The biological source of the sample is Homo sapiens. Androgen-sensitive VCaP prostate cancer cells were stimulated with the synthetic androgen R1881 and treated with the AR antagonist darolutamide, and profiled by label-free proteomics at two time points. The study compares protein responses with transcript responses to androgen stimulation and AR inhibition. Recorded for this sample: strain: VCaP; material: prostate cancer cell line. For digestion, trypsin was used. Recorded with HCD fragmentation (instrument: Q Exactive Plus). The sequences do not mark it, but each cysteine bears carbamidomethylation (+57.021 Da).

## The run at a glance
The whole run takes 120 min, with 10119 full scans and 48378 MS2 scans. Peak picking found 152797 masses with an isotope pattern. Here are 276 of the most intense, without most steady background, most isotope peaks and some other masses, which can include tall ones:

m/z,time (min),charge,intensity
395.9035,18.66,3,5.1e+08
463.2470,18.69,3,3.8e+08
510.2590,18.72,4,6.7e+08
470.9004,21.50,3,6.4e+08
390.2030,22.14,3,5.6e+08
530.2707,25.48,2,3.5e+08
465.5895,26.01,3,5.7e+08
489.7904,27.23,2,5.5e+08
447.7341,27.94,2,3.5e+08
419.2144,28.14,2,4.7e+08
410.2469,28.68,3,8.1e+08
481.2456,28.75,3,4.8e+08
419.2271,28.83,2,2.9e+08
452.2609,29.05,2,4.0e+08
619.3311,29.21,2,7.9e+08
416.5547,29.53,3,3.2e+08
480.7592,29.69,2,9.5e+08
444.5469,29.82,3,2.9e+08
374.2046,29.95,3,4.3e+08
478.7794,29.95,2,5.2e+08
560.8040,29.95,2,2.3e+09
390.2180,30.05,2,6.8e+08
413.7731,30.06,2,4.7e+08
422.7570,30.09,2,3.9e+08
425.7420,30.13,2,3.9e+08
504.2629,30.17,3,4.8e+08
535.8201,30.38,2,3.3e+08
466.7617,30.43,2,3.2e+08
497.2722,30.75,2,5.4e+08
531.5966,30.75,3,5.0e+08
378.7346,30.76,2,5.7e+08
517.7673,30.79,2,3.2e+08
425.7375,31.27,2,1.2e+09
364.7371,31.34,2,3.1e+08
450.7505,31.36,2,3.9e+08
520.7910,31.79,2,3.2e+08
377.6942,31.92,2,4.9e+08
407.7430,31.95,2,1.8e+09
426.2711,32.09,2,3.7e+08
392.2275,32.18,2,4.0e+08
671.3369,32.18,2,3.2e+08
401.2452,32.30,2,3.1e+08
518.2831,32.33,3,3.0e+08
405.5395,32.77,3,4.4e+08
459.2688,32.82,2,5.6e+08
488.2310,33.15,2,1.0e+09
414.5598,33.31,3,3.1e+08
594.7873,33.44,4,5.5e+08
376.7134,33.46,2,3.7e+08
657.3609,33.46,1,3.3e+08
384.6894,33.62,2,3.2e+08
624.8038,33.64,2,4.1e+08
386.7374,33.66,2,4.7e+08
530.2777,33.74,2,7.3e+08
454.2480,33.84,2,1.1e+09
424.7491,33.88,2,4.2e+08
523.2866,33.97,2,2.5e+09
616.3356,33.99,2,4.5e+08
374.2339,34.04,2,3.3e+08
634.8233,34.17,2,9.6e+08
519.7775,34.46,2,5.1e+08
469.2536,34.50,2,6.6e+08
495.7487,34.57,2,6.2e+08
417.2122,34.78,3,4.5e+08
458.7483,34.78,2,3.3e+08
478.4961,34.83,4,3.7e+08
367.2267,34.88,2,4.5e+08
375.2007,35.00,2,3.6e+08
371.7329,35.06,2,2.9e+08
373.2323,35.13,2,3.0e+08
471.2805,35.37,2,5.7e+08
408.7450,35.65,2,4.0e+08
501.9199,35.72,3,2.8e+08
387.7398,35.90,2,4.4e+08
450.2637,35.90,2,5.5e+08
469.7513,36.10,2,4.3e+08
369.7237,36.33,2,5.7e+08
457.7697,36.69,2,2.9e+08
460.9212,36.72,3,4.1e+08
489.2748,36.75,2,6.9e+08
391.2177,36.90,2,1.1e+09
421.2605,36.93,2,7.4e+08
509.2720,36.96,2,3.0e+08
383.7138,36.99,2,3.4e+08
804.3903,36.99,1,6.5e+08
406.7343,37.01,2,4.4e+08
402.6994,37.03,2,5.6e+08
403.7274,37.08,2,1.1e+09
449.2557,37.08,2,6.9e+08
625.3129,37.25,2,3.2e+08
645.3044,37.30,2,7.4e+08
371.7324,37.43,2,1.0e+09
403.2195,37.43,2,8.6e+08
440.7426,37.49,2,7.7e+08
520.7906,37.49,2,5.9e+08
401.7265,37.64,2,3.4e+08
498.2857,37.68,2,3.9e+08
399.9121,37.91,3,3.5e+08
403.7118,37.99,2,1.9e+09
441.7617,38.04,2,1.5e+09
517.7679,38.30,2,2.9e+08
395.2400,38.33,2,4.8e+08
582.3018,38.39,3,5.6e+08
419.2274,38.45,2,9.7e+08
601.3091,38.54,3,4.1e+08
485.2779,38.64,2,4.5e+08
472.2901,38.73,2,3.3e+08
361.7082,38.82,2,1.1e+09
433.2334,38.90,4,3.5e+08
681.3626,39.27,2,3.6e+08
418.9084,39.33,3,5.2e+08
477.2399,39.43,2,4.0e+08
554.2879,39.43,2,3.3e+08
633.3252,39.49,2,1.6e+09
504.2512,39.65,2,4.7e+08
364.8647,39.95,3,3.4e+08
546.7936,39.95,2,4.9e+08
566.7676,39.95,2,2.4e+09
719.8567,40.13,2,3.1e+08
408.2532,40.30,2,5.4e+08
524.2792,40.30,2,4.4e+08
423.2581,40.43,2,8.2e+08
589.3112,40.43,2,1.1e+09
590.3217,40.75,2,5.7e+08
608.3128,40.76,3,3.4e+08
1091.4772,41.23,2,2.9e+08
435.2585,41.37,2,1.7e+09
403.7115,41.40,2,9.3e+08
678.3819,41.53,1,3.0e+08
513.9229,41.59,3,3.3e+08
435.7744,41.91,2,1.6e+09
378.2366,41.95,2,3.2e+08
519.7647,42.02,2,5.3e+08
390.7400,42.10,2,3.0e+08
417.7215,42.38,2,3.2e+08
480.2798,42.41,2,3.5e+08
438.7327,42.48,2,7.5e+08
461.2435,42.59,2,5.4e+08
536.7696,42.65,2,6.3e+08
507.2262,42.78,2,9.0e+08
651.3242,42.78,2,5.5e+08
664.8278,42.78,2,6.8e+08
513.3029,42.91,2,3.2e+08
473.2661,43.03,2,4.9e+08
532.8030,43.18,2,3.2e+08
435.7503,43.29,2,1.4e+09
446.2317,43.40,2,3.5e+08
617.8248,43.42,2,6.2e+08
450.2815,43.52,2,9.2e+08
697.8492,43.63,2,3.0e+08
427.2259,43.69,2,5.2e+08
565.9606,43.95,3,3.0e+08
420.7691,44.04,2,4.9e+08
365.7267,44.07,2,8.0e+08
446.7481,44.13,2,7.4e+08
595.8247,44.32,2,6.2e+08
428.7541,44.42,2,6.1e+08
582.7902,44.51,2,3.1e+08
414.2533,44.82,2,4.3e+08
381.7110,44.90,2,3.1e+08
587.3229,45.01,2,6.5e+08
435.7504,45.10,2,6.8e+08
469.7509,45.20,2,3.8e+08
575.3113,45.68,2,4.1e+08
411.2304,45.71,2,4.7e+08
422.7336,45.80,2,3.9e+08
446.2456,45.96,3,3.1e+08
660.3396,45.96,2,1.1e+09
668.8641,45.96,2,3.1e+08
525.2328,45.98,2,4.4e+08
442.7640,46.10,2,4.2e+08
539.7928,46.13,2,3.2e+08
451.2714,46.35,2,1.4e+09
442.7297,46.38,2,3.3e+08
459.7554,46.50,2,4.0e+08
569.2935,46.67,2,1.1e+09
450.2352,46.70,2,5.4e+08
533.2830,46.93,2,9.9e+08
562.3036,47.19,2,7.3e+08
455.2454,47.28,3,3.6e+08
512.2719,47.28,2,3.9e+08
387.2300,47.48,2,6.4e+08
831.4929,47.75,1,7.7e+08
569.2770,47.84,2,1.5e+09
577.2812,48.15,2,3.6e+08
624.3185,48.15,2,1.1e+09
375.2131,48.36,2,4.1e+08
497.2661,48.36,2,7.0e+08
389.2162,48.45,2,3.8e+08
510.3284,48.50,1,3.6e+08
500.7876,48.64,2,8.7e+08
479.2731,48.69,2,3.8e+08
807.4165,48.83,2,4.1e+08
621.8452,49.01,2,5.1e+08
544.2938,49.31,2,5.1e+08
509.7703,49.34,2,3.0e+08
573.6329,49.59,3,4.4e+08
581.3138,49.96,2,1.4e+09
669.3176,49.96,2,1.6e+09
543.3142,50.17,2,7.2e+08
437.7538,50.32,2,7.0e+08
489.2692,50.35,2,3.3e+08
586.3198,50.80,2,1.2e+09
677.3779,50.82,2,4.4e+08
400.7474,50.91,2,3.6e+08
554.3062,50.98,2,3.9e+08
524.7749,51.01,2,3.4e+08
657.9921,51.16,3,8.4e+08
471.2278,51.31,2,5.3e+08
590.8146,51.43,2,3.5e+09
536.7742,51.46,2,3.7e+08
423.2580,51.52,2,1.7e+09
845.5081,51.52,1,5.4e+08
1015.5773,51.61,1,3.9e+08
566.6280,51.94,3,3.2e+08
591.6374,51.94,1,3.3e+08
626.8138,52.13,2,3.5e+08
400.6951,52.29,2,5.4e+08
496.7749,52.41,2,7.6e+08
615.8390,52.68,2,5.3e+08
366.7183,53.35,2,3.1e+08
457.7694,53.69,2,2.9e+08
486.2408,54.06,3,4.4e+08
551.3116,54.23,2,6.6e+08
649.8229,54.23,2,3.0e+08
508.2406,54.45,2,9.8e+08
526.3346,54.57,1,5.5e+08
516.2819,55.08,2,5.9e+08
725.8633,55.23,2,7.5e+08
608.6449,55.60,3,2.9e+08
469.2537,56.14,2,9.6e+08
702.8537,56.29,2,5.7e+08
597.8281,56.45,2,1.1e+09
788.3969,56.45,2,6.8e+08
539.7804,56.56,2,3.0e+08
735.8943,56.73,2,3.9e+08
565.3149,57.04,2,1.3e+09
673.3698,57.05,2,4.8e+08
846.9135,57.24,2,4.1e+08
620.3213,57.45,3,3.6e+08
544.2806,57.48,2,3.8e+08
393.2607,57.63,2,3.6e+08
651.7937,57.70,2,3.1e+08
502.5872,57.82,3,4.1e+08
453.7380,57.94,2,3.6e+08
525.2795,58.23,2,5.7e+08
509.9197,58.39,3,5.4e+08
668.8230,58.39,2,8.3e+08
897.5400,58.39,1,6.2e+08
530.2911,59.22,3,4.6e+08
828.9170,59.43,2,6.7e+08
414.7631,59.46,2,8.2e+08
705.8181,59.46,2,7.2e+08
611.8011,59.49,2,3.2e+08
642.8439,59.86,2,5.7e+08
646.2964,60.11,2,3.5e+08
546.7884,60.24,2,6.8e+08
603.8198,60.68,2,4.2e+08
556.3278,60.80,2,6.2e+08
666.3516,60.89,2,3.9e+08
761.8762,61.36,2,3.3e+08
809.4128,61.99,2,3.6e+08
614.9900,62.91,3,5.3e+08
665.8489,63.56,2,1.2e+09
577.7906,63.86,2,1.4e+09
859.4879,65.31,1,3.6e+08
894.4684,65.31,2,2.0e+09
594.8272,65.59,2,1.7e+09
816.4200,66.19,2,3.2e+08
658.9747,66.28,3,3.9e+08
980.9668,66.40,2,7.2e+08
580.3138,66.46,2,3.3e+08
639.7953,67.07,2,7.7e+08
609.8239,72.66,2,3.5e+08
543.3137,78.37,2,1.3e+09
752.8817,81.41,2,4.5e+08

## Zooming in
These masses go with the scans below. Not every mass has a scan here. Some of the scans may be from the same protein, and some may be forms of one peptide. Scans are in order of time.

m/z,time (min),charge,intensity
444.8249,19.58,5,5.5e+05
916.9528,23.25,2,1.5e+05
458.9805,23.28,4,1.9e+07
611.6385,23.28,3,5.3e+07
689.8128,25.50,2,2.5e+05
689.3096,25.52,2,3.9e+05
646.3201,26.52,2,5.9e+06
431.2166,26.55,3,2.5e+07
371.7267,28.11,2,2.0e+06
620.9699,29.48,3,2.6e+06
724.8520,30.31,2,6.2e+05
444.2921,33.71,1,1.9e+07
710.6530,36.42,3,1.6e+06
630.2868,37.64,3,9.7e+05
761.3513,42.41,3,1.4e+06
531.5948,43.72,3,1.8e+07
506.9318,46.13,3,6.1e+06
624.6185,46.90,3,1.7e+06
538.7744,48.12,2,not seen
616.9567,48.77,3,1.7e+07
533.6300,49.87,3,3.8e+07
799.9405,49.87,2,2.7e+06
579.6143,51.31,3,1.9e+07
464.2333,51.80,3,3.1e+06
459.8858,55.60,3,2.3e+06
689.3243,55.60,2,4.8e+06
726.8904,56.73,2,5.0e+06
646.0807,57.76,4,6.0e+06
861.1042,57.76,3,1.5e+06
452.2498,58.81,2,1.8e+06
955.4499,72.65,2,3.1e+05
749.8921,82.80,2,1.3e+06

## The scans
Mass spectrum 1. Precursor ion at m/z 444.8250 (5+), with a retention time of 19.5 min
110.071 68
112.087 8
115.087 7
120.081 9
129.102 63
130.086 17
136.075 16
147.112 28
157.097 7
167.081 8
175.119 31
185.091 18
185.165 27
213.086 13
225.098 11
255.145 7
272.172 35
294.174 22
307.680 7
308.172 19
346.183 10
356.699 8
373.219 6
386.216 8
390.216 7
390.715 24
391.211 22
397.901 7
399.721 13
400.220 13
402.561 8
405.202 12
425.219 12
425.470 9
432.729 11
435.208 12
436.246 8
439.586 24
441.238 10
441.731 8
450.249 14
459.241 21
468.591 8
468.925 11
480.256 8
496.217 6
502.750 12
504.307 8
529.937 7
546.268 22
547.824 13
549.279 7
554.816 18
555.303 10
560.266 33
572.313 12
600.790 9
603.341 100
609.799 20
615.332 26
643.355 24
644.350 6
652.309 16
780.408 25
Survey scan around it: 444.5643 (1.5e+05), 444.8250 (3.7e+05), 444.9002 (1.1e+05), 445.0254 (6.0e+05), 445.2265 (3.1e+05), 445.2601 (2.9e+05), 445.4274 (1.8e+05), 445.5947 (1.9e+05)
Proposed sequence: QHRPLPSTPDSSHHAQATPR
How sure: 99%
Fragment matches: imm H = 110.071; imm R-NH3 = 112.087; y1 = 175.119; y2-NH3 = 255.145; y2 = 272.172; b5-H2O++ = 307.680; b5-NH3++ = 308.172; b6-NH3++ = 356.699; y3 = 373.219; b7-H2O++ = 399.721; b3-NH3 = 405.202; y12+++ = 435.208; b8-H2O++ = 450.249; y8++ = 459.241; y9++ = 502.750; y10++ = 546.268; y5 = 572.313; b5-NH3 = 615.332; y6 = 643.355; y12++ = 652.309; y7 = 780.408

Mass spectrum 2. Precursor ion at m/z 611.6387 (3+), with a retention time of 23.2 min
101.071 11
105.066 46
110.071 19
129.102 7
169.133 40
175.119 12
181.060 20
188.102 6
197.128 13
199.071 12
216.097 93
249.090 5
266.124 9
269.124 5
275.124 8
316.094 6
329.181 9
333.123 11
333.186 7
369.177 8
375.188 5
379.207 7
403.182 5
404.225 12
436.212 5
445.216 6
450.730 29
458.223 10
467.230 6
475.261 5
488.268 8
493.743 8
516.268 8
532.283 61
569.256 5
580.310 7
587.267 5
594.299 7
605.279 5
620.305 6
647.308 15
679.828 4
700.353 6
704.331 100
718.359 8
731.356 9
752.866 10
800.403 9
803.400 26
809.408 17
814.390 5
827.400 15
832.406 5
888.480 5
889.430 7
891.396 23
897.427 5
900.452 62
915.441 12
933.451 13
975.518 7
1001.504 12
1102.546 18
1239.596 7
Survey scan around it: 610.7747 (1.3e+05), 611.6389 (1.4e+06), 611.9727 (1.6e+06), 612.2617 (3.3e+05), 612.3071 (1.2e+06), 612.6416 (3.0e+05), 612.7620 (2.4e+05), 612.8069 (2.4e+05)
Proposed sequence: SQLGAHHTTPVGDGAAGTR
How sure: 99%
Fragment matches: imm Q = 101.071; imm H = 110.071; int. PV-CO = 169.133; y1 = 175.119; a2 = 188.102; int. PV = 197.128; b2-NH3 = 199.071; b2 = 216.097; int. GAH = 266.124; int. HH = 275.124; b3 = 329.181; y3 = 333.186; b4-NH3 = 369.177; int. LGAH = 379.207; int. GAHH = 403.182; y4 = 404.225; y10++ = 450.730; b9-H2O++ = 458.223; b9++ = 467.230; y5 = 475.261; y6 = 532.283; b6 = 594.299; y13++ = 620.305; y7 = 647.308; b14++ = 679.828; y8 = 704.331; b7 = 731.356; y16++ = 752.866; y17-H2O++ = 800.403; y9 = 803.400; y17++ = 809.408; b8-H2O = 814.390; b8 = 832.406; y10 = 900.452; b9-H2O = 915.441; b9 = 933.451; y11 = 1001.504; y12 = 1102.546; y13 = 1239.596

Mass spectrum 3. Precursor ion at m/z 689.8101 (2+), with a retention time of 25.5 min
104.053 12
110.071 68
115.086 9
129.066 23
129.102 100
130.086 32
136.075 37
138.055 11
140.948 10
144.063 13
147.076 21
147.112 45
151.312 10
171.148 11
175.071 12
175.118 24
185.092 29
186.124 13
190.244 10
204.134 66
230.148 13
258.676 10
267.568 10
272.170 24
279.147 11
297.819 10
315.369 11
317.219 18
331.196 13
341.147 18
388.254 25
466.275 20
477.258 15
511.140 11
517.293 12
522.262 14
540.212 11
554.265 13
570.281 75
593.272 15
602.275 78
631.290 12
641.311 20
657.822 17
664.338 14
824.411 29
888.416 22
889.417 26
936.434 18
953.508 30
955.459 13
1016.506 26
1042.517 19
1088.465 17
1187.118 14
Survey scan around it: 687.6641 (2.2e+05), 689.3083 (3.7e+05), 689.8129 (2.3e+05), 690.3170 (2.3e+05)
Proposed sequence: SSPSMSHM[Oxidation]EALGK via the M+1 peak
How sure: 98%
Fragment matches: imm M = 104.053; imm H = 110.071; y1-H2O = 129.102; y1-NH3 = 130.086; a2 = 147.076; y1 = 147.112; b2 = 175.071; y2-H2O = 186.124; y2 = 204.134; y3 = 317.219; b4-H2O = 341.147; y4 = 388.254; y5 = 517.293; y11-CH4SO++ = 570.281; y11-H2O++ = 593.272; y11++ = 602.275; y6 = 664.338; y8 = 888.416; y8 M+1 = 889.417; y9-CH4SO = 955.459; y10-H2O = 1088.465

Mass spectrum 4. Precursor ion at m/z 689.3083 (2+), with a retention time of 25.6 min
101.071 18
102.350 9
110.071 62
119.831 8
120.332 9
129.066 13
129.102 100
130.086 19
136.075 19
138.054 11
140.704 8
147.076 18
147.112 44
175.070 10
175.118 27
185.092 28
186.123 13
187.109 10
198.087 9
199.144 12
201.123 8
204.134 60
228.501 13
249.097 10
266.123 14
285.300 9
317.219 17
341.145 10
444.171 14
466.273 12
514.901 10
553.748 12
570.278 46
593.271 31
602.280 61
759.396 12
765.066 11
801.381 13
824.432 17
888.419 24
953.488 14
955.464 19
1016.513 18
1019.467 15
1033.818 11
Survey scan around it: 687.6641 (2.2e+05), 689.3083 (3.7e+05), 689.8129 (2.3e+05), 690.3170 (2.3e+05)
Proposed sequence: SSPSMSHM[Oxidation]EALGK
How sure: 95%
Fragment matches: imm H = 110.071; y1-H2O = 129.102; y1-NH3 = 130.086; a2 = 147.076; y1 = 147.112; b2 = 175.070; int. SP = 185.092; y2-H2O = 186.123; y2-NH3 = 187.109; y2 = 204.134; y3 = 317.219; b4-H2O = 341.145; y10++ = 553.748; y11-CH4SO++ = 570.278; y11-H2O++ = 593.271; y11++ = 602.280; y7 = 801.381; y8 = 888.419; y9-CH4SO = 955.464; y9 = 1019.467

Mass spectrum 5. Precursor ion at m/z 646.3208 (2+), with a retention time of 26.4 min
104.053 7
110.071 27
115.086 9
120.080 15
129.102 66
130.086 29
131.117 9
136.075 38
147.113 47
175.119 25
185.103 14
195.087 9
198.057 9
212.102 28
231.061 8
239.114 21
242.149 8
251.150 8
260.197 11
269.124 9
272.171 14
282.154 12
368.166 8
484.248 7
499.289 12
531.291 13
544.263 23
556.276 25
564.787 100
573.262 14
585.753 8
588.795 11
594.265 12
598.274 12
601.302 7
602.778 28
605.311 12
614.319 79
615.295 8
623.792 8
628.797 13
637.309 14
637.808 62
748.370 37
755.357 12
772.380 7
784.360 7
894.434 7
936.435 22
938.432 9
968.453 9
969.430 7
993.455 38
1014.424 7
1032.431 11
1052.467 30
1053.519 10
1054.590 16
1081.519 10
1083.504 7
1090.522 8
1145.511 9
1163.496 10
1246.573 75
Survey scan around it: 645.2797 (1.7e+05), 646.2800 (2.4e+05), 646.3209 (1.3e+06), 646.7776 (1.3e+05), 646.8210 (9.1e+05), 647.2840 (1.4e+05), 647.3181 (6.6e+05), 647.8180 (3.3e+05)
Proposed sequence: DDSVRPNM[Oxidation]TLK
How sure: 99%
Fragment matches: imm M = 104.053; y1-H2O = 129.102; y1-NH3 = 130.086; y1 = 147.113; b2 = 231.061; y2 = 260.197; y9-CH4SO++ = 499.289; y9++ = 531.291; b5 = 573.262; parent-CH4SO++ = 614.319; parent-H2O++ = 637.309; parent-NH3++ = 637.808; b7 = 784.360; b9-H2O = 1014.424; b9 = 1032.431; b10-CH4SO = 1081.519

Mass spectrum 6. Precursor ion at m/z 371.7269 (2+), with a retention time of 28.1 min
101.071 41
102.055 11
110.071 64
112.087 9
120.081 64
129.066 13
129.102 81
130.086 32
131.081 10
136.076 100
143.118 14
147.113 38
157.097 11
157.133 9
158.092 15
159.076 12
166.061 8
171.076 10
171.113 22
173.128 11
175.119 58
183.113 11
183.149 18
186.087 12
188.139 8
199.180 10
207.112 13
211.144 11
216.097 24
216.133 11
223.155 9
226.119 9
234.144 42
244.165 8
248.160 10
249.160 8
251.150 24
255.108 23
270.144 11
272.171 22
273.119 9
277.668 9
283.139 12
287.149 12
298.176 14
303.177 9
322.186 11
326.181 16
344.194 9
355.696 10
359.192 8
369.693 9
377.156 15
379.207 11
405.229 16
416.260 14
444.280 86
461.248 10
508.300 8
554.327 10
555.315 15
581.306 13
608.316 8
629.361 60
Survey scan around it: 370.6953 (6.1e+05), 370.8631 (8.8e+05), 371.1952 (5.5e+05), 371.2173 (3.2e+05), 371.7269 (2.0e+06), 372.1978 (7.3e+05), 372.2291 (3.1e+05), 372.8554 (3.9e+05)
Proposed sequence: LGQPLSK
How sure: 99%
Fragment matches: imm Q = 101.071; y1-H2O = 129.102; y1-NH3 = 130.086; a2 = 143.118; y1 = 147.113; b2 = 171.113; y2-H2O = 216.133; y2 = 234.144; y5-H2O++ = 277.668; int. GQP = 283.139; int. PLS = 298.176; y4 = 444.280; y5-H2O = 554.327; y5-NH3 = 555.315; y6 = 629.361

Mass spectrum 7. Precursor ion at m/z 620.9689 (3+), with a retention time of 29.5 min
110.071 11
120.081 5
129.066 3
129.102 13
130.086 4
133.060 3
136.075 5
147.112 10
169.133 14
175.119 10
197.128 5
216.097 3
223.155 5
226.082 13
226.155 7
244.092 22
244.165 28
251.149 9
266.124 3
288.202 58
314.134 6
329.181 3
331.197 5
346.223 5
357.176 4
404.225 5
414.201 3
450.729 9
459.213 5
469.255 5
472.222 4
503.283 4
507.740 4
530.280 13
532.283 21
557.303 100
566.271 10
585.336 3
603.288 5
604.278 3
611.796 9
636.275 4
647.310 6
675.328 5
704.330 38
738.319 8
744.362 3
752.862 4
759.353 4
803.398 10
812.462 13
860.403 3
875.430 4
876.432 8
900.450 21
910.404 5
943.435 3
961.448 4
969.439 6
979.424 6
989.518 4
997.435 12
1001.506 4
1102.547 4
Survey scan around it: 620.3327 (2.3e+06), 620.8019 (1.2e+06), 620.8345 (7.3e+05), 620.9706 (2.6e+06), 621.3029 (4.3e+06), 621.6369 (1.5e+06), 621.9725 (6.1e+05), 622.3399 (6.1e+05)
Relative to scan 2, this peptide measures about 27.99 Da heavier. Shared peaks include scan 2's y7, y8, y9, y10, y10++, y11, y12 and y16++. Shifted by that mass: that scan's b2 to 244.092, b3 to 357.176, b7 to 759.353, b8 to 860.403, b9 to 961.448.
Proposed sequence: [Formyl]-SQLGAHHTTPVGDGAAGTR
How sure: 90%
Fragment matches: imm H = 110.071; y1 = 175.119; a2 = 216.097; b2-H2O = 226.082; b2 = 244.092; int. GAH = 266.124; a3 = 329.181; b3 = 357.176; y4 = 404.225; b4 = 414.201; y10++ = 450.729; b9-H2O++ = 472.222; y6 = 532.283; b6-H2O = 604.278; y13-NH3++ = 611.796; y7 = 647.310; y8 = 704.330; y16++ = 752.862; b7 = 759.353; y9 = 803.398; b8 = 860.403; y10 = 900.450; b9-H2O = 943.435; b9 = 961.448; y11 = 1001.506; y12 = 1102.547

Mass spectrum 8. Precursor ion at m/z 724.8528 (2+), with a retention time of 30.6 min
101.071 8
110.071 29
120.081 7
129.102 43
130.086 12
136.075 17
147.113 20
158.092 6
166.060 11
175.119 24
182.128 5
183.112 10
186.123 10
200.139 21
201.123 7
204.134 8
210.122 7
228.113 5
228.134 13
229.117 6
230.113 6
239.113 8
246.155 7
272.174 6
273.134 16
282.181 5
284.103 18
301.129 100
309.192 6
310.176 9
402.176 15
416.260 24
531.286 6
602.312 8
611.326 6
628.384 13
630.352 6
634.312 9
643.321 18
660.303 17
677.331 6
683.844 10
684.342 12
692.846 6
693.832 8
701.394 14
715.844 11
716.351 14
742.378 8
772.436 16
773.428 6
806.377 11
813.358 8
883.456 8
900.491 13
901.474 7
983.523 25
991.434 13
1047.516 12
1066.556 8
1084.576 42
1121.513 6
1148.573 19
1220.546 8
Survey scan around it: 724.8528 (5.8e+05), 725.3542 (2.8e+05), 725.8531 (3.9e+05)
Proposed sequence: YHTM[Oxidation]QAAVDAVAR
How sure: 99%
Fragment matches: imm Q = 101.071; imm H = 110.071; imm Y = 136.075; y1-NH3 = 158.092; y1 = 175.119; int. HT = 239.113; y2 = 246.155; a2 = 273.134; b2 = 301.129; b3 = 402.176; y4 = 416.260; y5 = 531.286; y6 = 630.352; y12-H2O++ = 634.312; y12++ = 643.321; parent-CH4SO++ = 692.846; y7 = 701.394; parent-H2O++ = 715.844; parent-H2O++ M+1 = 716.351; y8 = 772.436; y9-NH3 = 883.456; y9 = 900.491; y10-CH4SO = 983.523; y10 = 1047.516; y11-CH4SO = 1084.576; y11 = 1148.573

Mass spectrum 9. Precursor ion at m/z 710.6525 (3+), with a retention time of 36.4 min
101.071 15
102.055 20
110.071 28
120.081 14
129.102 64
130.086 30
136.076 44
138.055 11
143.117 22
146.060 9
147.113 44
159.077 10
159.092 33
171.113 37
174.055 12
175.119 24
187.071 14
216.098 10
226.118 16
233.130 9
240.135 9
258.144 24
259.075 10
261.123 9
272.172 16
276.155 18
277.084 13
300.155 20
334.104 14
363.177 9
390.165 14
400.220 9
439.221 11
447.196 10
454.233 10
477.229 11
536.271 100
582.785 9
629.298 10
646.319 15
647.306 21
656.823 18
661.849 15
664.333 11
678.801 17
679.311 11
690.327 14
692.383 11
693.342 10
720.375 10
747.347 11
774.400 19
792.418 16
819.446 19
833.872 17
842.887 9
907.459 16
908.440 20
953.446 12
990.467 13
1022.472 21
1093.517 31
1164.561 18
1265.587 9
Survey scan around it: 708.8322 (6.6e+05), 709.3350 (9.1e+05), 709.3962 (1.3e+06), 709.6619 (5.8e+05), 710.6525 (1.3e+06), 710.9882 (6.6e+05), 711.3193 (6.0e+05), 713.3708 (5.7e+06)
Proposed sequence: LGEM[Oxidation]W[Trp->Kynurenin]NNTAADDKQPYEK
How sure: 90%
Fragment matches: imm Q = 101.071; imm E = 102.055; y1-H2O = 129.102; y1-NH3 = 130.086; imm Y = 136.076; a2 = 143.117; y1 = 147.113; int. GE-CO = 159.077; imm W = 159.092; b2 = 171.113; int. GE = 187.071; int. NT = 216.098; int. QP = 226.118; int. PY-CO = 233.130; y2-H2O = 258.144; int. EM[Oxidation]-H2O = 259.075; int. PY = 261.123; y2 = 276.155; int. EM[Oxidation] = 277.084; b3 = 300.155; int. GEM[Oxidation] = 334.104; int. PYE = 390.165; y3 = 439.221; b4 = 447.196; y7++ = 454.233; y4 = 536.271; y10++ = 582.785; y5-H2O = 646.319; y5-NH3 = 647.306; y5 = 664.333; y12++ = 690.327; y13++ = 747.347; y6-H2O = 774.400; y6 = 792.418; y14-NH3++ = 833.872; y7 = 907.459; y8 = 1022.472; y9 = 1093.517; y10 = 1164.561; y11 = 1265.587

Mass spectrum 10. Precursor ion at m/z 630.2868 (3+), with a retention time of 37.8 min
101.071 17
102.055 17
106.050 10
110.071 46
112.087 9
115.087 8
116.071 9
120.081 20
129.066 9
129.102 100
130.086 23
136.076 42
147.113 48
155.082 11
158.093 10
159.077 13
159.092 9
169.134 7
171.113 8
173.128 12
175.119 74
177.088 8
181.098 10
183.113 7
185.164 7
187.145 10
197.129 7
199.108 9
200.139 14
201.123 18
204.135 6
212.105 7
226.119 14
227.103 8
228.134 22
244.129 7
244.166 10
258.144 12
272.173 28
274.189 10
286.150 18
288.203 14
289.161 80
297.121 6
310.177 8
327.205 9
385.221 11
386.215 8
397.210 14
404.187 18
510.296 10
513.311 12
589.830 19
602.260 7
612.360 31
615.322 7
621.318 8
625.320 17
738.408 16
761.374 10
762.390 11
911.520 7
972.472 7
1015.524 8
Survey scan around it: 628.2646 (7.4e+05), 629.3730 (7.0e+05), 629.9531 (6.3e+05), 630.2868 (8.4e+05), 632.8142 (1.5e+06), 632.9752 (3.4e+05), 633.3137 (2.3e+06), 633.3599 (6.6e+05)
Proposed sequence: KNDQDNNSSM[Oxidation]IDISYK via the M+1 peak
How sure: 85%
Alternative assignments: other (confidence 15%)
Fragment matches: imm Q = 101.071; y1-H2O = 129.102; y1-NH3 = 130.086; imm Y = 136.076; y1 = 147.113; y3++ = 199.108; b2-NH3 = 226.119; y2 = 310.177; y3 = 397.210; y4 = 510.296; y5 = 625.320; y6 = 738.408; y8 = 972.472

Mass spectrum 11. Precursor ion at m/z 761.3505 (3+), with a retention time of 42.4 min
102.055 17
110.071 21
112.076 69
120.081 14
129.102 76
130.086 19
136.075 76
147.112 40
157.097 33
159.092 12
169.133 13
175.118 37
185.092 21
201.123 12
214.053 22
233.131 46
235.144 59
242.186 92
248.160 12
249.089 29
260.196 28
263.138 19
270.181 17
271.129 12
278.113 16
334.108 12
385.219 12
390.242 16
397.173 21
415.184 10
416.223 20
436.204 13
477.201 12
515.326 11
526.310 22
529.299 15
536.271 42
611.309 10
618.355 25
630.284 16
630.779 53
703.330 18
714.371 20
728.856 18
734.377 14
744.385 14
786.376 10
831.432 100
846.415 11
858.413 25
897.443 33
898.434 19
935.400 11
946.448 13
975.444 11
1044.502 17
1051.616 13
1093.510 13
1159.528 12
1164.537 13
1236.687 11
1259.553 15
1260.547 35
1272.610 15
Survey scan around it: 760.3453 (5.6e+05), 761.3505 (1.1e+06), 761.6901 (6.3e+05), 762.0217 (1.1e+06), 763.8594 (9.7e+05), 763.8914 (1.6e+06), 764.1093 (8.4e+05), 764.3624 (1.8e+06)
Proposed sequence: K[Formyl]LGEM[Oxidation]WNNTAADDKQPYEK
How sure: 30%
Alternative assignments: [Formyl]-KLGEM[Oxidation]WNNTAADDKQPYEK (confidence 5%); other (confidence 65%)
Localization is not certain.
Fragment matches, taking the likeliest candidate: imm E = 102.055; a1 = 129.102; y1-NH3 = 130.086; imm Y = 136.075; y1 = 147.112; imm W = 159.092; a2 = 242.186; b2 = 270.181; y4 = 536.271; b11++ = 630.779; y9 = 1093.510; y10 = 1164.537; b11 = 1260.547

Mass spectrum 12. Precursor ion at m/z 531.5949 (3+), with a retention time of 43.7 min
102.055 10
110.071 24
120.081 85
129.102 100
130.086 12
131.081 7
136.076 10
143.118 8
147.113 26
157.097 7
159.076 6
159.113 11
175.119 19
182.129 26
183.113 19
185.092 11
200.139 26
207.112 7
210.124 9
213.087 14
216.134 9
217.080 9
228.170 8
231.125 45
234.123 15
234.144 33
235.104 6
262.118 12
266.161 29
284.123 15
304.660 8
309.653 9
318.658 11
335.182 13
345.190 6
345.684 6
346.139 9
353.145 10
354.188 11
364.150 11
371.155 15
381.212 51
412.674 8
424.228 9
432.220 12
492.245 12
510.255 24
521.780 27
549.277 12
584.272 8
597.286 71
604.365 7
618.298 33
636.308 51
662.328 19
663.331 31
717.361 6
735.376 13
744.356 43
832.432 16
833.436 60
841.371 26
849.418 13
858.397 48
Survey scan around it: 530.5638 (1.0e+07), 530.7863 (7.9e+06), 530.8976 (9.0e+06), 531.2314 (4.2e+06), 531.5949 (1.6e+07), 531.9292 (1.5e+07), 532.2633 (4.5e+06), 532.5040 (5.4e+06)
Proposed sequence: KHPDASVNFSEFSK
How sure: 99%
Fragment matches: imm E = 102.055; imm H = 110.071; imm F = 120.081; y1-H2O = 129.102; y1-NH3 = 130.086; int. AS-CO = 131.081; y1 = 147.113; int. AS = 159.076; int. PD-CO = 185.092; int. PD = 213.087; y2-H2O = 216.134; int. SE = 217.080; int. NF-CO = 234.123; y2 = 234.144; int. NF = 262.118; b2 = 266.161; int. PDA = 284.123; b6-H2O++ = 309.653; b6++ = 318.658; int. FSE-H2O = 346.139; int. FSE = 364.150; int. PDAS = 371.155; y3 = 381.212; y4-H2O = 492.245; y4 = 510.255; b5 = 549.277; y5 = 597.286; b6-H2O = 618.298; b6 = 636.308; b7-H2O = 717.361; b7 = 735.376; y6 = 744.356; y7-NH3 = 841.371; b8 = 849.418; y7 = 858.397

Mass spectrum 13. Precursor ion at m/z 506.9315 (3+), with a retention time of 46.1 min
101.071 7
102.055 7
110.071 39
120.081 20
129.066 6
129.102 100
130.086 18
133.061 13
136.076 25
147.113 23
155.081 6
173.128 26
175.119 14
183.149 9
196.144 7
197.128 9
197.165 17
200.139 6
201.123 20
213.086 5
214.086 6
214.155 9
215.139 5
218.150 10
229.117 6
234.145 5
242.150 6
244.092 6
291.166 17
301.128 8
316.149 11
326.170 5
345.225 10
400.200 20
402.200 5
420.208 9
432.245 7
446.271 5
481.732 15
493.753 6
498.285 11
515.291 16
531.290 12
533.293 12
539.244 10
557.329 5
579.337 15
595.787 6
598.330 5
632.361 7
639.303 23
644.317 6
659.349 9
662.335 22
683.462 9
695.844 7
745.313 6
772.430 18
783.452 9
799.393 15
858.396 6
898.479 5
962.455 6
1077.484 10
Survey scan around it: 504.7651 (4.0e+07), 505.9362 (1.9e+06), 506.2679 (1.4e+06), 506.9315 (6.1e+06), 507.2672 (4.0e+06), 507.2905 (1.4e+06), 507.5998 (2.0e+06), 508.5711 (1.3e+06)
Proposed sequence: KISLDYHEIEGSK
How sure: 99%
Fragment matches: imm E = 102.055; imm H = 110.071; y1-H2O = 129.102; y1-NH3 = 130.086; imm Y = 136.076; y1 = 147.113; y2 = 234.145; y3 = 291.166; int. SLD = 316.149; y7++ = 400.200; y4-H2O = 402.200; y4 = 420.208; y8++ = 481.732; b8++ = 493.753; y5 = 533.293; y9++ = 539.244; b5 = 557.329; y10++ = 595.787; y11++ = 639.303; y6-H2O = 644.317; y6 = 662.335; y12++ = 695.844; y7 = 799.393; y8 = 962.455; y9 = 1077.484

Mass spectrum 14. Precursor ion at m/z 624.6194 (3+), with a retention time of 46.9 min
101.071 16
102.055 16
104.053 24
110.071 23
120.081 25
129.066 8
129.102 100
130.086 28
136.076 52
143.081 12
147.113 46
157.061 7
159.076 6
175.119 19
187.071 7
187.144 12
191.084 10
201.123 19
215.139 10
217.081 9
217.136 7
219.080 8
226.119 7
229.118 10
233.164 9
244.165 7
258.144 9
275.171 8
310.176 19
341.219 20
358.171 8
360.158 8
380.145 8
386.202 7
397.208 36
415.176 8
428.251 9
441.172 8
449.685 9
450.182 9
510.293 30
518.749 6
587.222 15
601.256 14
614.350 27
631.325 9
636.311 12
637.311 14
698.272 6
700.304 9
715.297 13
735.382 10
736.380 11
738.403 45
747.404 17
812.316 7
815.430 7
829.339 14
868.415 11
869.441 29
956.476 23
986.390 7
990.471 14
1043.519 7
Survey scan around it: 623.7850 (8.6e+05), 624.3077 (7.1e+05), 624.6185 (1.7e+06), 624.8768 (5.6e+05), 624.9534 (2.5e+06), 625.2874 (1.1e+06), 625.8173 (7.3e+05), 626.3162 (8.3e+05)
Proposed sequence: KNDQDNNSSMIDISYK
How sure: 99%
Fragment matches: imm Q = 101.071; imm M = 104.053; y1-H2O = 129.102; y1-NH3 = 130.086; imm Y = 136.076; y1 = 147.113; int. SM-CO = 191.084; int. IS = 201.123; int. SM = 219.080; b2-NH3 = 226.119; int. ID = 229.118; y2 = 310.176; b3 = 358.171; int. MID = 360.158; y3 = 397.208; b7++ = 415.176; b8-H2O++ = 449.685; b8-NH3++ = 450.182; y4 = 510.293; b5 = 601.256; b6-NH3 = 698.272; b6 = 715.297; y6 = 738.403; b7-NH3 = 812.316; b7 = 829.339; y7 = 869.441; y8 = 956.476; b9-NH3 = 986.390; y9 = 1043.519

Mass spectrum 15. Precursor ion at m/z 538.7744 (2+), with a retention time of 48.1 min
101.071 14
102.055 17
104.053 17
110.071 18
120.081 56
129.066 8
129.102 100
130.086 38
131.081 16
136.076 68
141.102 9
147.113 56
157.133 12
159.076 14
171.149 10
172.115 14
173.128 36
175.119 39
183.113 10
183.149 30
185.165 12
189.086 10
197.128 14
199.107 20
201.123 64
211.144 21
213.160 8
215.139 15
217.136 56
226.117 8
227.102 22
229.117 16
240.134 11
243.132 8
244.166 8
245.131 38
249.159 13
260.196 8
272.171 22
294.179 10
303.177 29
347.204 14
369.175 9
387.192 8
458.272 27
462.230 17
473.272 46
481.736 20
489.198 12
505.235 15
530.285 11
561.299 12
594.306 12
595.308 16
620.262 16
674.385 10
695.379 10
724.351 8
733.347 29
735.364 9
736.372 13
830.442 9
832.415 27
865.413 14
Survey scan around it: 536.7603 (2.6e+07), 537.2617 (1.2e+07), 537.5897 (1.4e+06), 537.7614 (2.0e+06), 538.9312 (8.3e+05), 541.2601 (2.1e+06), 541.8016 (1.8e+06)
Proposed sequence: MLVLDSDQR
How sure: 99%
Fragment matches: imm Q = 101.071; imm M = 104.053; y1 = 175.119; a2 = 217.136; b2 = 245.131; y2 = 303.177; y4 = 505.235; y5 = 620.262; y6 = 733.347; y7 = 832.415

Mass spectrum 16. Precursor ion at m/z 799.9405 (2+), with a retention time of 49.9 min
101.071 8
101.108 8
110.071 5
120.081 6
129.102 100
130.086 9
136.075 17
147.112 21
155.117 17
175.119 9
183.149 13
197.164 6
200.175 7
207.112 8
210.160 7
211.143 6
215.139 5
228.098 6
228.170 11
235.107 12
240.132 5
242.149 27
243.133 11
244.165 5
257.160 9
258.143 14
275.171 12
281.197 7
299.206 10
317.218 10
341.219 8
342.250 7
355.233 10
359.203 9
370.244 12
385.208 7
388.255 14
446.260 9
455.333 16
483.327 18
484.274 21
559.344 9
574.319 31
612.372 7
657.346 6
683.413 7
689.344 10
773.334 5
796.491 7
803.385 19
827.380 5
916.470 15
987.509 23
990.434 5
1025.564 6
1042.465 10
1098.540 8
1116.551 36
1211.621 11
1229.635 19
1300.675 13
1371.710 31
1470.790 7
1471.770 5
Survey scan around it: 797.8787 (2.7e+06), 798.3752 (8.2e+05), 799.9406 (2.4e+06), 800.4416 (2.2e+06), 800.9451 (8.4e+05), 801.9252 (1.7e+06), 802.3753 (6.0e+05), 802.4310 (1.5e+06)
Proposed sequence: KVAAIEALNDGELQK
How sure: 99%
Fragment matches: imm Q = 101.071; a1 = 101.108; y1-H2O = 129.102; y1-NH3 = 130.086; y1 = 147.112; a2 = 200.175; b2-H2O = 210.160; b2-NH3 = 211.143; int. IE-CO = 215.139; b2 = 228.170; int. LQ = 242.149; int. IE = 243.133; y2-H2O = 257.160; y2-NH3 = 258.143; y2 = 275.171; b3-H2O = 281.197; b3 = 299.206; a4 = 342.250; int. VAAI = 355.233; b4 = 370.244; int. AAIE = 385.208; y3 = 388.255; a5 = 455.333; b5 = 483.327; y5 = 574.319; b6 = 612.372; b7 = 683.413; y6 = 689.344; b8 = 796.491; y7 = 803.385; y8 = 916.470; y9 = 987.509; b10 = 1025.564; y10-H2O = 1098.540; y10 = 1116.551; b12 = 1211.621; y11 = 1229.635; y12 = 1300.675; y13 = 1371.710; y14 = 1470.790

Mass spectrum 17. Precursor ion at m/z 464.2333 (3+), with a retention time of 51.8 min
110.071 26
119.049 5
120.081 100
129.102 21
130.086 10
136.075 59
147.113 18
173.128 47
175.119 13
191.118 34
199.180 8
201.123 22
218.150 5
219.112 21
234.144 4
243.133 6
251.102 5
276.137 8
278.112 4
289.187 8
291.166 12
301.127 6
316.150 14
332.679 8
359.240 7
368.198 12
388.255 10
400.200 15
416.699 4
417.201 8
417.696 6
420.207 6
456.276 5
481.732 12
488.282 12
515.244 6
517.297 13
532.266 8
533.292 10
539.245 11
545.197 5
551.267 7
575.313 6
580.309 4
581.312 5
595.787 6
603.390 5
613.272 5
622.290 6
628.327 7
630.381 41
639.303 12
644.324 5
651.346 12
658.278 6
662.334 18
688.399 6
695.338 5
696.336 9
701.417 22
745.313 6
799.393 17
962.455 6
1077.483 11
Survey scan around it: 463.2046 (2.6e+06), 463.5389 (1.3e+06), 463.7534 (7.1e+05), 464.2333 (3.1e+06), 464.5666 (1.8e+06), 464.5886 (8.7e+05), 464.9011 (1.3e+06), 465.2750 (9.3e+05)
Compared with scan 13, this peptide measures about 128.09 Da lighter. The peaks in common include that scan's y7, y7++, y8, y8++, y9, y9++, y10++ and y11++.
Proposed sequence: ISLDYHEIEGSK
How sure: 99%
Fragment matches: imm H = 110.071; y1-H2O = 129.102; y1-NH3 = 130.086; imm Y = 136.075; y1 = 147.113; a2 = 173.128; b2 = 201.123; y2 = 234.144; y3 = 291.166; int. SLD = 316.150; y7++ = 400.200; y4 = 420.207; y8++ = 481.732; y5 = 533.292; y9++ = 539.245; int. DYHE = 545.197; y10++ = 595.787; y11++ = 639.303; y6-H2O = 644.324; y6 = 662.334; y7 = 799.393; y8 = 962.455; y9 = 1077.483
Apparently also in the isolation window: GDKVDILYNNIK/3 at m/z 464.59, with y4 = 488.282; b5 = 515.244; b6 = 628.327; y5 = 651.346

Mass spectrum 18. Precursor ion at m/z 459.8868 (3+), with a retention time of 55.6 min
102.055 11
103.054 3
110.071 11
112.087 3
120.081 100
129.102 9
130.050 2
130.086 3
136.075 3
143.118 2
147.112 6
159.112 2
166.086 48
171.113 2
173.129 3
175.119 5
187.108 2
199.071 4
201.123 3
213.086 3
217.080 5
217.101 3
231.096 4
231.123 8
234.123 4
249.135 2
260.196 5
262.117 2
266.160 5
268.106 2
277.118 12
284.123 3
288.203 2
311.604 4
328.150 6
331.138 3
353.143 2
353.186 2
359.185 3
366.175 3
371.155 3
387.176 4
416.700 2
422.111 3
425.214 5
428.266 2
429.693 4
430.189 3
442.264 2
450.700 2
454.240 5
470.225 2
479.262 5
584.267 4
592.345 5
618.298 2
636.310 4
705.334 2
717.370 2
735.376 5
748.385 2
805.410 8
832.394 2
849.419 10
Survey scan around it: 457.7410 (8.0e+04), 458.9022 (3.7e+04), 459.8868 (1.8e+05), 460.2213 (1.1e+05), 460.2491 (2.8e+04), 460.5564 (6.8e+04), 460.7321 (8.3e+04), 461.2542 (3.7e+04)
Compared with scan 12, the neutral mass is about 215.12 Da lighter. Shared peaks include scan 12's b2, b6, b7 and b8. Shifted by that mass: scan 12's y3 to 166.086 (y1 here).
Proposed sequence: KHPDASVNFSEF
How sure: 85%
Alternative assignments: other (confidence 15%)
Fragment matches: imm E = 102.055; imm H = 110.071; imm F = 120.081; int. SV-CO = 159.112; y1 = 166.086; int. SV = 187.108; int. SE-H2O = 199.071; int. PD = 213.086; int. SE = 217.080; int. NF-CO = 234.123; b2-NH3 = 249.135; int. NF = 262.117; b2 = 266.160; y2-H2O = 277.118; int. PDA = 284.123; b7-H2O++ = 359.185; int. PDAS = 371.155; b8-NH3++ = 416.700; b8++ = 425.214; int. PDASV = 470.225; int. PDASVN = 584.267; b6-H2O = 618.298; b6 = 636.310; b7-H2O = 717.370; b7 = 735.376; b8-NH3 = 832.394; b8 = 849.419

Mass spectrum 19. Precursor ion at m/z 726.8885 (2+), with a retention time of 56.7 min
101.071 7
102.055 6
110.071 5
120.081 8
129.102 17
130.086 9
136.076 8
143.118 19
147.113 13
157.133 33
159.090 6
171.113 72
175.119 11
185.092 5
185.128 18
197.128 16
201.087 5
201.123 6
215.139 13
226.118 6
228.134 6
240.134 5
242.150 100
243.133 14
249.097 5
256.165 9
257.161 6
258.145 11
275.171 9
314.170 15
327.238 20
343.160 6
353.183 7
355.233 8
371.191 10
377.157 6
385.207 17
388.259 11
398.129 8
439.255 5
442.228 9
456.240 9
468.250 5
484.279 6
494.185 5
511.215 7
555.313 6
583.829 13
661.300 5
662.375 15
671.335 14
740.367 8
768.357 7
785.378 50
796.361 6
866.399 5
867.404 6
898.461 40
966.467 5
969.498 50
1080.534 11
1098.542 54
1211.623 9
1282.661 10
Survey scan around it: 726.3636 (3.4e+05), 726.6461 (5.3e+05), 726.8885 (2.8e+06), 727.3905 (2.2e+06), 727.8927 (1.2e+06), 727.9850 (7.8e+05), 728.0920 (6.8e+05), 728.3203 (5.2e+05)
Relative to scan 16, the neutral mass is about 146.10 Da lighter. Shared peaks include that scan's y1, y2 and y3.
Proposed sequence: VAAIEALND[Dehydrated]GELQK
How sure: 65%
Alternative assignments: VAAIEALNDGE[Dehydrated]LQK (confidence 25%)
Localization is not certain.
Fragment matches, taking the likeliest candidate: imm Q = 101.071; imm E = 102.055; y1-H2O = 129.102; y1-NH3 = 130.086; a2 = 143.118; y1 = 147.113; int. AI-CO = 157.133; b2 = 171.113; int. AI = 185.128; int. EA = 201.087; int. IE-CO = 215.139; int. LN = 228.134; b3 = 242.150; int. IE = 243.133; int. AAI = 256.165; y2-H2O = 257.161; y2-NH3 = 258.145; y2 = 275.171; int. AIE = 314.170; a4 = 327.238; int. ELQ-H2O = 353.183; b4 = 355.233; int. ELQ = 371.191; int. AAIE = 385.207; y3 = 388.259; int. ND[Dehydrated]GE = 398.129; b5 = 484.279; b6 = 555.313; y6 = 671.335; y7-NH3 = 768.357; y7 = 785.378; y8 = 898.461; y9 = 969.498; y10-H2O = 1080.534; y10 = 1098.542; y11 = 1211.623; y12 = 1282.661

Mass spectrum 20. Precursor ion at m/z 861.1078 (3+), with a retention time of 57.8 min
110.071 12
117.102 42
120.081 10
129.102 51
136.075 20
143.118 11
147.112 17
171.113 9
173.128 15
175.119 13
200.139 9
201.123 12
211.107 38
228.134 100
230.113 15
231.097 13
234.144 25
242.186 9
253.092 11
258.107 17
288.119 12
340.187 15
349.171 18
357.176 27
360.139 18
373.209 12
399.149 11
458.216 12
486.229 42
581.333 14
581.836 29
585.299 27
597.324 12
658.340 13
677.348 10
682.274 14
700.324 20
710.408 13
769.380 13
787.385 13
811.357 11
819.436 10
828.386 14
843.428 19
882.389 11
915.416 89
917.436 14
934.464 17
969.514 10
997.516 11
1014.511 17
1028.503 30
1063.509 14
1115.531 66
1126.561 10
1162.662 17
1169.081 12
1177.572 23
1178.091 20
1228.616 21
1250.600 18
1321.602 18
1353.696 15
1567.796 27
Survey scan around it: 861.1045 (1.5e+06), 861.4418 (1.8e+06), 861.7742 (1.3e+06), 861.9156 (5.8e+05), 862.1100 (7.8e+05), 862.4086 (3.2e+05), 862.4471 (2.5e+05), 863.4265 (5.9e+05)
Proposed sequence: VQETGEIKEPLEISISQDVHDSK
How sure: 99%
Fragment matches: imm H = 110.071; y1-H2O = 129.102; y1 = 147.112; int. IS-CO = 173.128; a2 = 200.139; int. IS = 201.123; b2-NH3 = 211.107; b2 = 228.134; int. QE-CO = 230.113; int. ET = 231.097; y2 = 234.144; int. IK = 242.186; int. HD = 253.092; int. QE = 258.107; int. ETG = 288.119; int. EPL = 340.187; y3 = 349.171; b3 = 357.176; y4 = 486.229; y5 = 585.299; b12++ = 677.348; y6 = 700.324; y7-NH3 = 811.357; y7 = 828.386; y8 = 915.416; y17++ = 969.514; b9 = 1014.511; y9 = 1028.503; y10 = 1115.531; y21-NH3++ = 1169.081; y11 = 1228.616; b12 = 1353.696; y14 = 1567.796

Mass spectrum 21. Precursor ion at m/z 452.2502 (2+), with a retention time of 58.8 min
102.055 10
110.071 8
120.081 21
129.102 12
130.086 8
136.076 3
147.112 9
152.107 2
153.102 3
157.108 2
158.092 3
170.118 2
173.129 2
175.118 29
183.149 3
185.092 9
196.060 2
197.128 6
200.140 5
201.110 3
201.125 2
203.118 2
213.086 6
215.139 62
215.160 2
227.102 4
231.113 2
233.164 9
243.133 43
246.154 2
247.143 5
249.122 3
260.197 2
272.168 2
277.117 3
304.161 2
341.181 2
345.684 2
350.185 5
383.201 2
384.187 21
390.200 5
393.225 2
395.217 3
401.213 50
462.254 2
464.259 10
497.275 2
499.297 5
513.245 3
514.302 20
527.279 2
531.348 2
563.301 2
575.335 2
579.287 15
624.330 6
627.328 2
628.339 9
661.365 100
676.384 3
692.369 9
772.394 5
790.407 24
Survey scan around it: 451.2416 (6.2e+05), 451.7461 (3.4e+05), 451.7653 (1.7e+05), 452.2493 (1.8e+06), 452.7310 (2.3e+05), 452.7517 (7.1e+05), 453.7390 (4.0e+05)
Proposed sequence: LEFLPER
How sure: 99%
Fragment matches: imm E = 102.055; imm F = 120.081; y1-H2O = 157.108; y1-NH3 = 158.092; y1 = 175.118; a2 = 215.139; int. PE = 227.102; b2 = 243.133; int. EF-CO = 249.122; int. EF = 277.117; y2 = 304.161; y3-H2O = 383.201; y3-NH3 = 384.187; b3 = 390.200; y3 = 401.213; y4-NH3 = 497.275; y4 = 514.302; y5 = 661.365; y6-H2O = 772.394; y6 = 790.407

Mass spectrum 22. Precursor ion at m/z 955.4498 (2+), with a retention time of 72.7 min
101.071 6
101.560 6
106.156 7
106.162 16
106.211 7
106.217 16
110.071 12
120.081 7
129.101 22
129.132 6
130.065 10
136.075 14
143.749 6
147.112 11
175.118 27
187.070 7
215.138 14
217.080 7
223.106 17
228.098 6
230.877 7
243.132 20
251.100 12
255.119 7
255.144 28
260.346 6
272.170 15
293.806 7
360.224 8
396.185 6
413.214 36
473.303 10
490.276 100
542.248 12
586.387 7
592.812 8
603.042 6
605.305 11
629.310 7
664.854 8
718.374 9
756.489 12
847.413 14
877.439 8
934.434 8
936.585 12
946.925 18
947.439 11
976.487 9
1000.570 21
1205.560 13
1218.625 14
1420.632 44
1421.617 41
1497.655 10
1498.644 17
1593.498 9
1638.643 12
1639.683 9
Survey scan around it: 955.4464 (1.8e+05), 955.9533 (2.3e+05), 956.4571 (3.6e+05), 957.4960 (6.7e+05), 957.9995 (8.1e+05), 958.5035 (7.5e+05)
Proposed sequence: [Formyl]-RLDEYTQEEIDAFPR
How sure: 90%
Fragment matches: imm Q = 101.071; imm F = 120.081; imm Y = 136.075; y1 = 175.118; int. DA = 187.070; int. EI-CO = 215.138; int. EI = 243.132; y2-NH3 = 255.144; y2 = 272.170; b3-NH3 = 396.185; b3 = 413.214; y4 = 490.276; b4 = 542.248; y5 = 605.305; y6 = 718.374; b7 = 934.434; parent-NH3++ = 946.925; y8 = 976.487; y10 = 1205.560; b11 = 1420.632

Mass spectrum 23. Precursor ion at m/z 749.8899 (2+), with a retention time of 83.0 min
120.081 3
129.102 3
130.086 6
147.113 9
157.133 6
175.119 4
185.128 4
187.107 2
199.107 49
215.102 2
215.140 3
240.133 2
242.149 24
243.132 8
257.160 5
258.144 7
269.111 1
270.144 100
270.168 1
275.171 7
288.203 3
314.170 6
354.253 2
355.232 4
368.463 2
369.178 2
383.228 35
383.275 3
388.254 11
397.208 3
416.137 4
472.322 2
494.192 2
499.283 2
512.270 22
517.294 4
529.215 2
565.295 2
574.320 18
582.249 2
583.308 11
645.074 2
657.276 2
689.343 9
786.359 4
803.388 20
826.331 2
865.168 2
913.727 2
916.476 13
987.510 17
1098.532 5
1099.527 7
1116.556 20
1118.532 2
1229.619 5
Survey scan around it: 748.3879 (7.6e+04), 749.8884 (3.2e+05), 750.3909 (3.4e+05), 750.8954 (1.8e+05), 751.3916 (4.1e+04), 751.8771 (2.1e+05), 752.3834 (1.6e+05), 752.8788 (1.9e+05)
Relative to scan 16, the neutral mass is about 100.10 Da lighter. Shared peaks include that scan's y2, y3, y5, y6, y7, y8, y9 and y10. Moved by the same mass: that scan's b3 to 199.107 (b2 here), b4 to 270.144 (b3 here), b5 to 383.228 (b4 here), b6 to 512.270 (b5 here), b7 to 583.308 (b6 here).
Proposed sequence: [Formyl]-VAAIEALNDGELQK
How sure: 90%
Fragment matches: y1-H2O = 129.102; y1-NH3 = 130.086; y1 = 147.113; int. AI-CO = 157.133; int. AI = 185.128; b2 = 199.107; int. IE-CO = 215.140; a3 = 242.149; int. IE = 243.132; y2-H2O = 257.160; y2-NH3 = 258.144; b3 = 270.144; y2 = 275.171; int. AIE = 314.170; a4 = 355.232; b4 = 383.228; y3 = 388.254; int. NDGE = 416.137; y4-H2O = 499.283; b5 = 512.270; y4 = 517.294; b6-H2O = 565.295; y5 = 574.320; b6 = 583.308; y6 = 689.343; y7-NH3 = 786.359; y7 = 803.388; y8 = 916.476; y9 = 987.510; y10-H2O = 1098.532; y10-NH3 = 1099.527; y10 = 1116.556

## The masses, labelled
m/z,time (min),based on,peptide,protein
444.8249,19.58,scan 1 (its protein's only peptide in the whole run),QHRPLPSTPDSSHHAQATPR,ARHGEF5 (rests on one peptide)
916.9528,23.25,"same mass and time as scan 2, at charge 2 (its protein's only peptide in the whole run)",SQLGAHHTTPVGDGAAGTR,TMEM41B (rests on one peptide)
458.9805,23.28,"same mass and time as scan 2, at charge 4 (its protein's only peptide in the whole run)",SQLGAHHTTPVGDGAAGTR,TMEM41B (rests on one peptide)
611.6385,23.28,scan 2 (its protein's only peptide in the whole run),SQLGAHHTTPVGDGAAGTR,TMEM41B (rests on one peptide)
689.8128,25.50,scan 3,SSPSMSHM[Oxidation]EALGK via the M+1 peak,CAMSAP3
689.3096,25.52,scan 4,SSPSMSHM[Oxidation]EALGK,CAMSAP3
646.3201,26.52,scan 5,DDSVRPNM[Oxidation]TLK,VPS13C
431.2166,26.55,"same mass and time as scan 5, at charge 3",DDSVRPNM[Oxidation]TLK,VPS13C
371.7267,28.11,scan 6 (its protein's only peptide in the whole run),LGQPLSK,PLEKHM2 (rests on one peptide)
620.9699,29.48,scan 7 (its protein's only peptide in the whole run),[Formyl]-SQLGAHHTTPVGDGAAGTR,TMEM41B (rests on one peptide)
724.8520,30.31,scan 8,YHTM[Oxidation]QAAVDAVAR,NOC4L
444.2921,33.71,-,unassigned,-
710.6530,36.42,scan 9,LGEM[Oxidation]W[Trp->Kynurenin]NNTAADDKQPYEK,HMGB1
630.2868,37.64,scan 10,KNDQDNNSSM[Oxidation]IDISYK via the M+1 peak,VPS13C
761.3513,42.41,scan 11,K[Formyl]LGEM[Oxidation]WNNTAADDKQPYEK (only a guess),"HMGB1, if the peptide is right"
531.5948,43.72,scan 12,KHPDASVNFSEFSK,HMGB1
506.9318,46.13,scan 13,KISLDYHEIEGSK,VPS13C
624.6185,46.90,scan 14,KNDQDNNSSMIDISYK,VPS13C
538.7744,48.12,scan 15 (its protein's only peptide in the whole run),MLVLDSDQR,MAPK11 (rests on one peptide)
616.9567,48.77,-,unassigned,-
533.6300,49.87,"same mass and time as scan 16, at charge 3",KVAAIEALNDGELQK,ST13 (or a close relative)
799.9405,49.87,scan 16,KVAAIEALNDGELQK,ST13 (or a close relative)
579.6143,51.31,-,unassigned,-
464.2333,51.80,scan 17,ISLDYHEIEGSK,VPS13C
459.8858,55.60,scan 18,KHPDASVNFSEF,HMGB1
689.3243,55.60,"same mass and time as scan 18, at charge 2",KHPDASVNFSEF,HMGB1
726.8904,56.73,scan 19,VAAIEALND[Dehydrated]GELQK (site uncertain),ST13 (or a close relative)
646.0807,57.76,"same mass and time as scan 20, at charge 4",VQETGEIKEPLEISISQDVHDSK,VPS13C
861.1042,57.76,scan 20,VQETGEIKEPLEISISQDVHDSK,VPS13C
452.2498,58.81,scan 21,LEFLPER,RPAP1
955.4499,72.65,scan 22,[Formyl]-RLDEYTQEEIDAFPR,MRPL13
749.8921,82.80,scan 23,[Formyl]-VAAIEALNDGELQK,ST13 (or a close relative)

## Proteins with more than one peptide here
- Scans 5, 10, 13, 14, 17 and 20: 5 peptides of Intermembrane lipid transfer protein VPS13C (VPS13C, Q709C8). These scans cover residues 961-973, 1385-1407, 2018-2033 and 2096-2106 of its 3753 residues.
- Scans 9, 12 and 18: 3 peptides of High mobility group protein B1 (HMGB1, P09429). These scans cover residues 30-43 and 129-146 of its 215 residues. Scan 11 may belong here too.
- Scans 16, 19 and 23: 2 peptides of Hsc70-interacting protein (ST13, P50502). These scans cover residues 118-132 of its 369 residues. Each could also come from a close relative.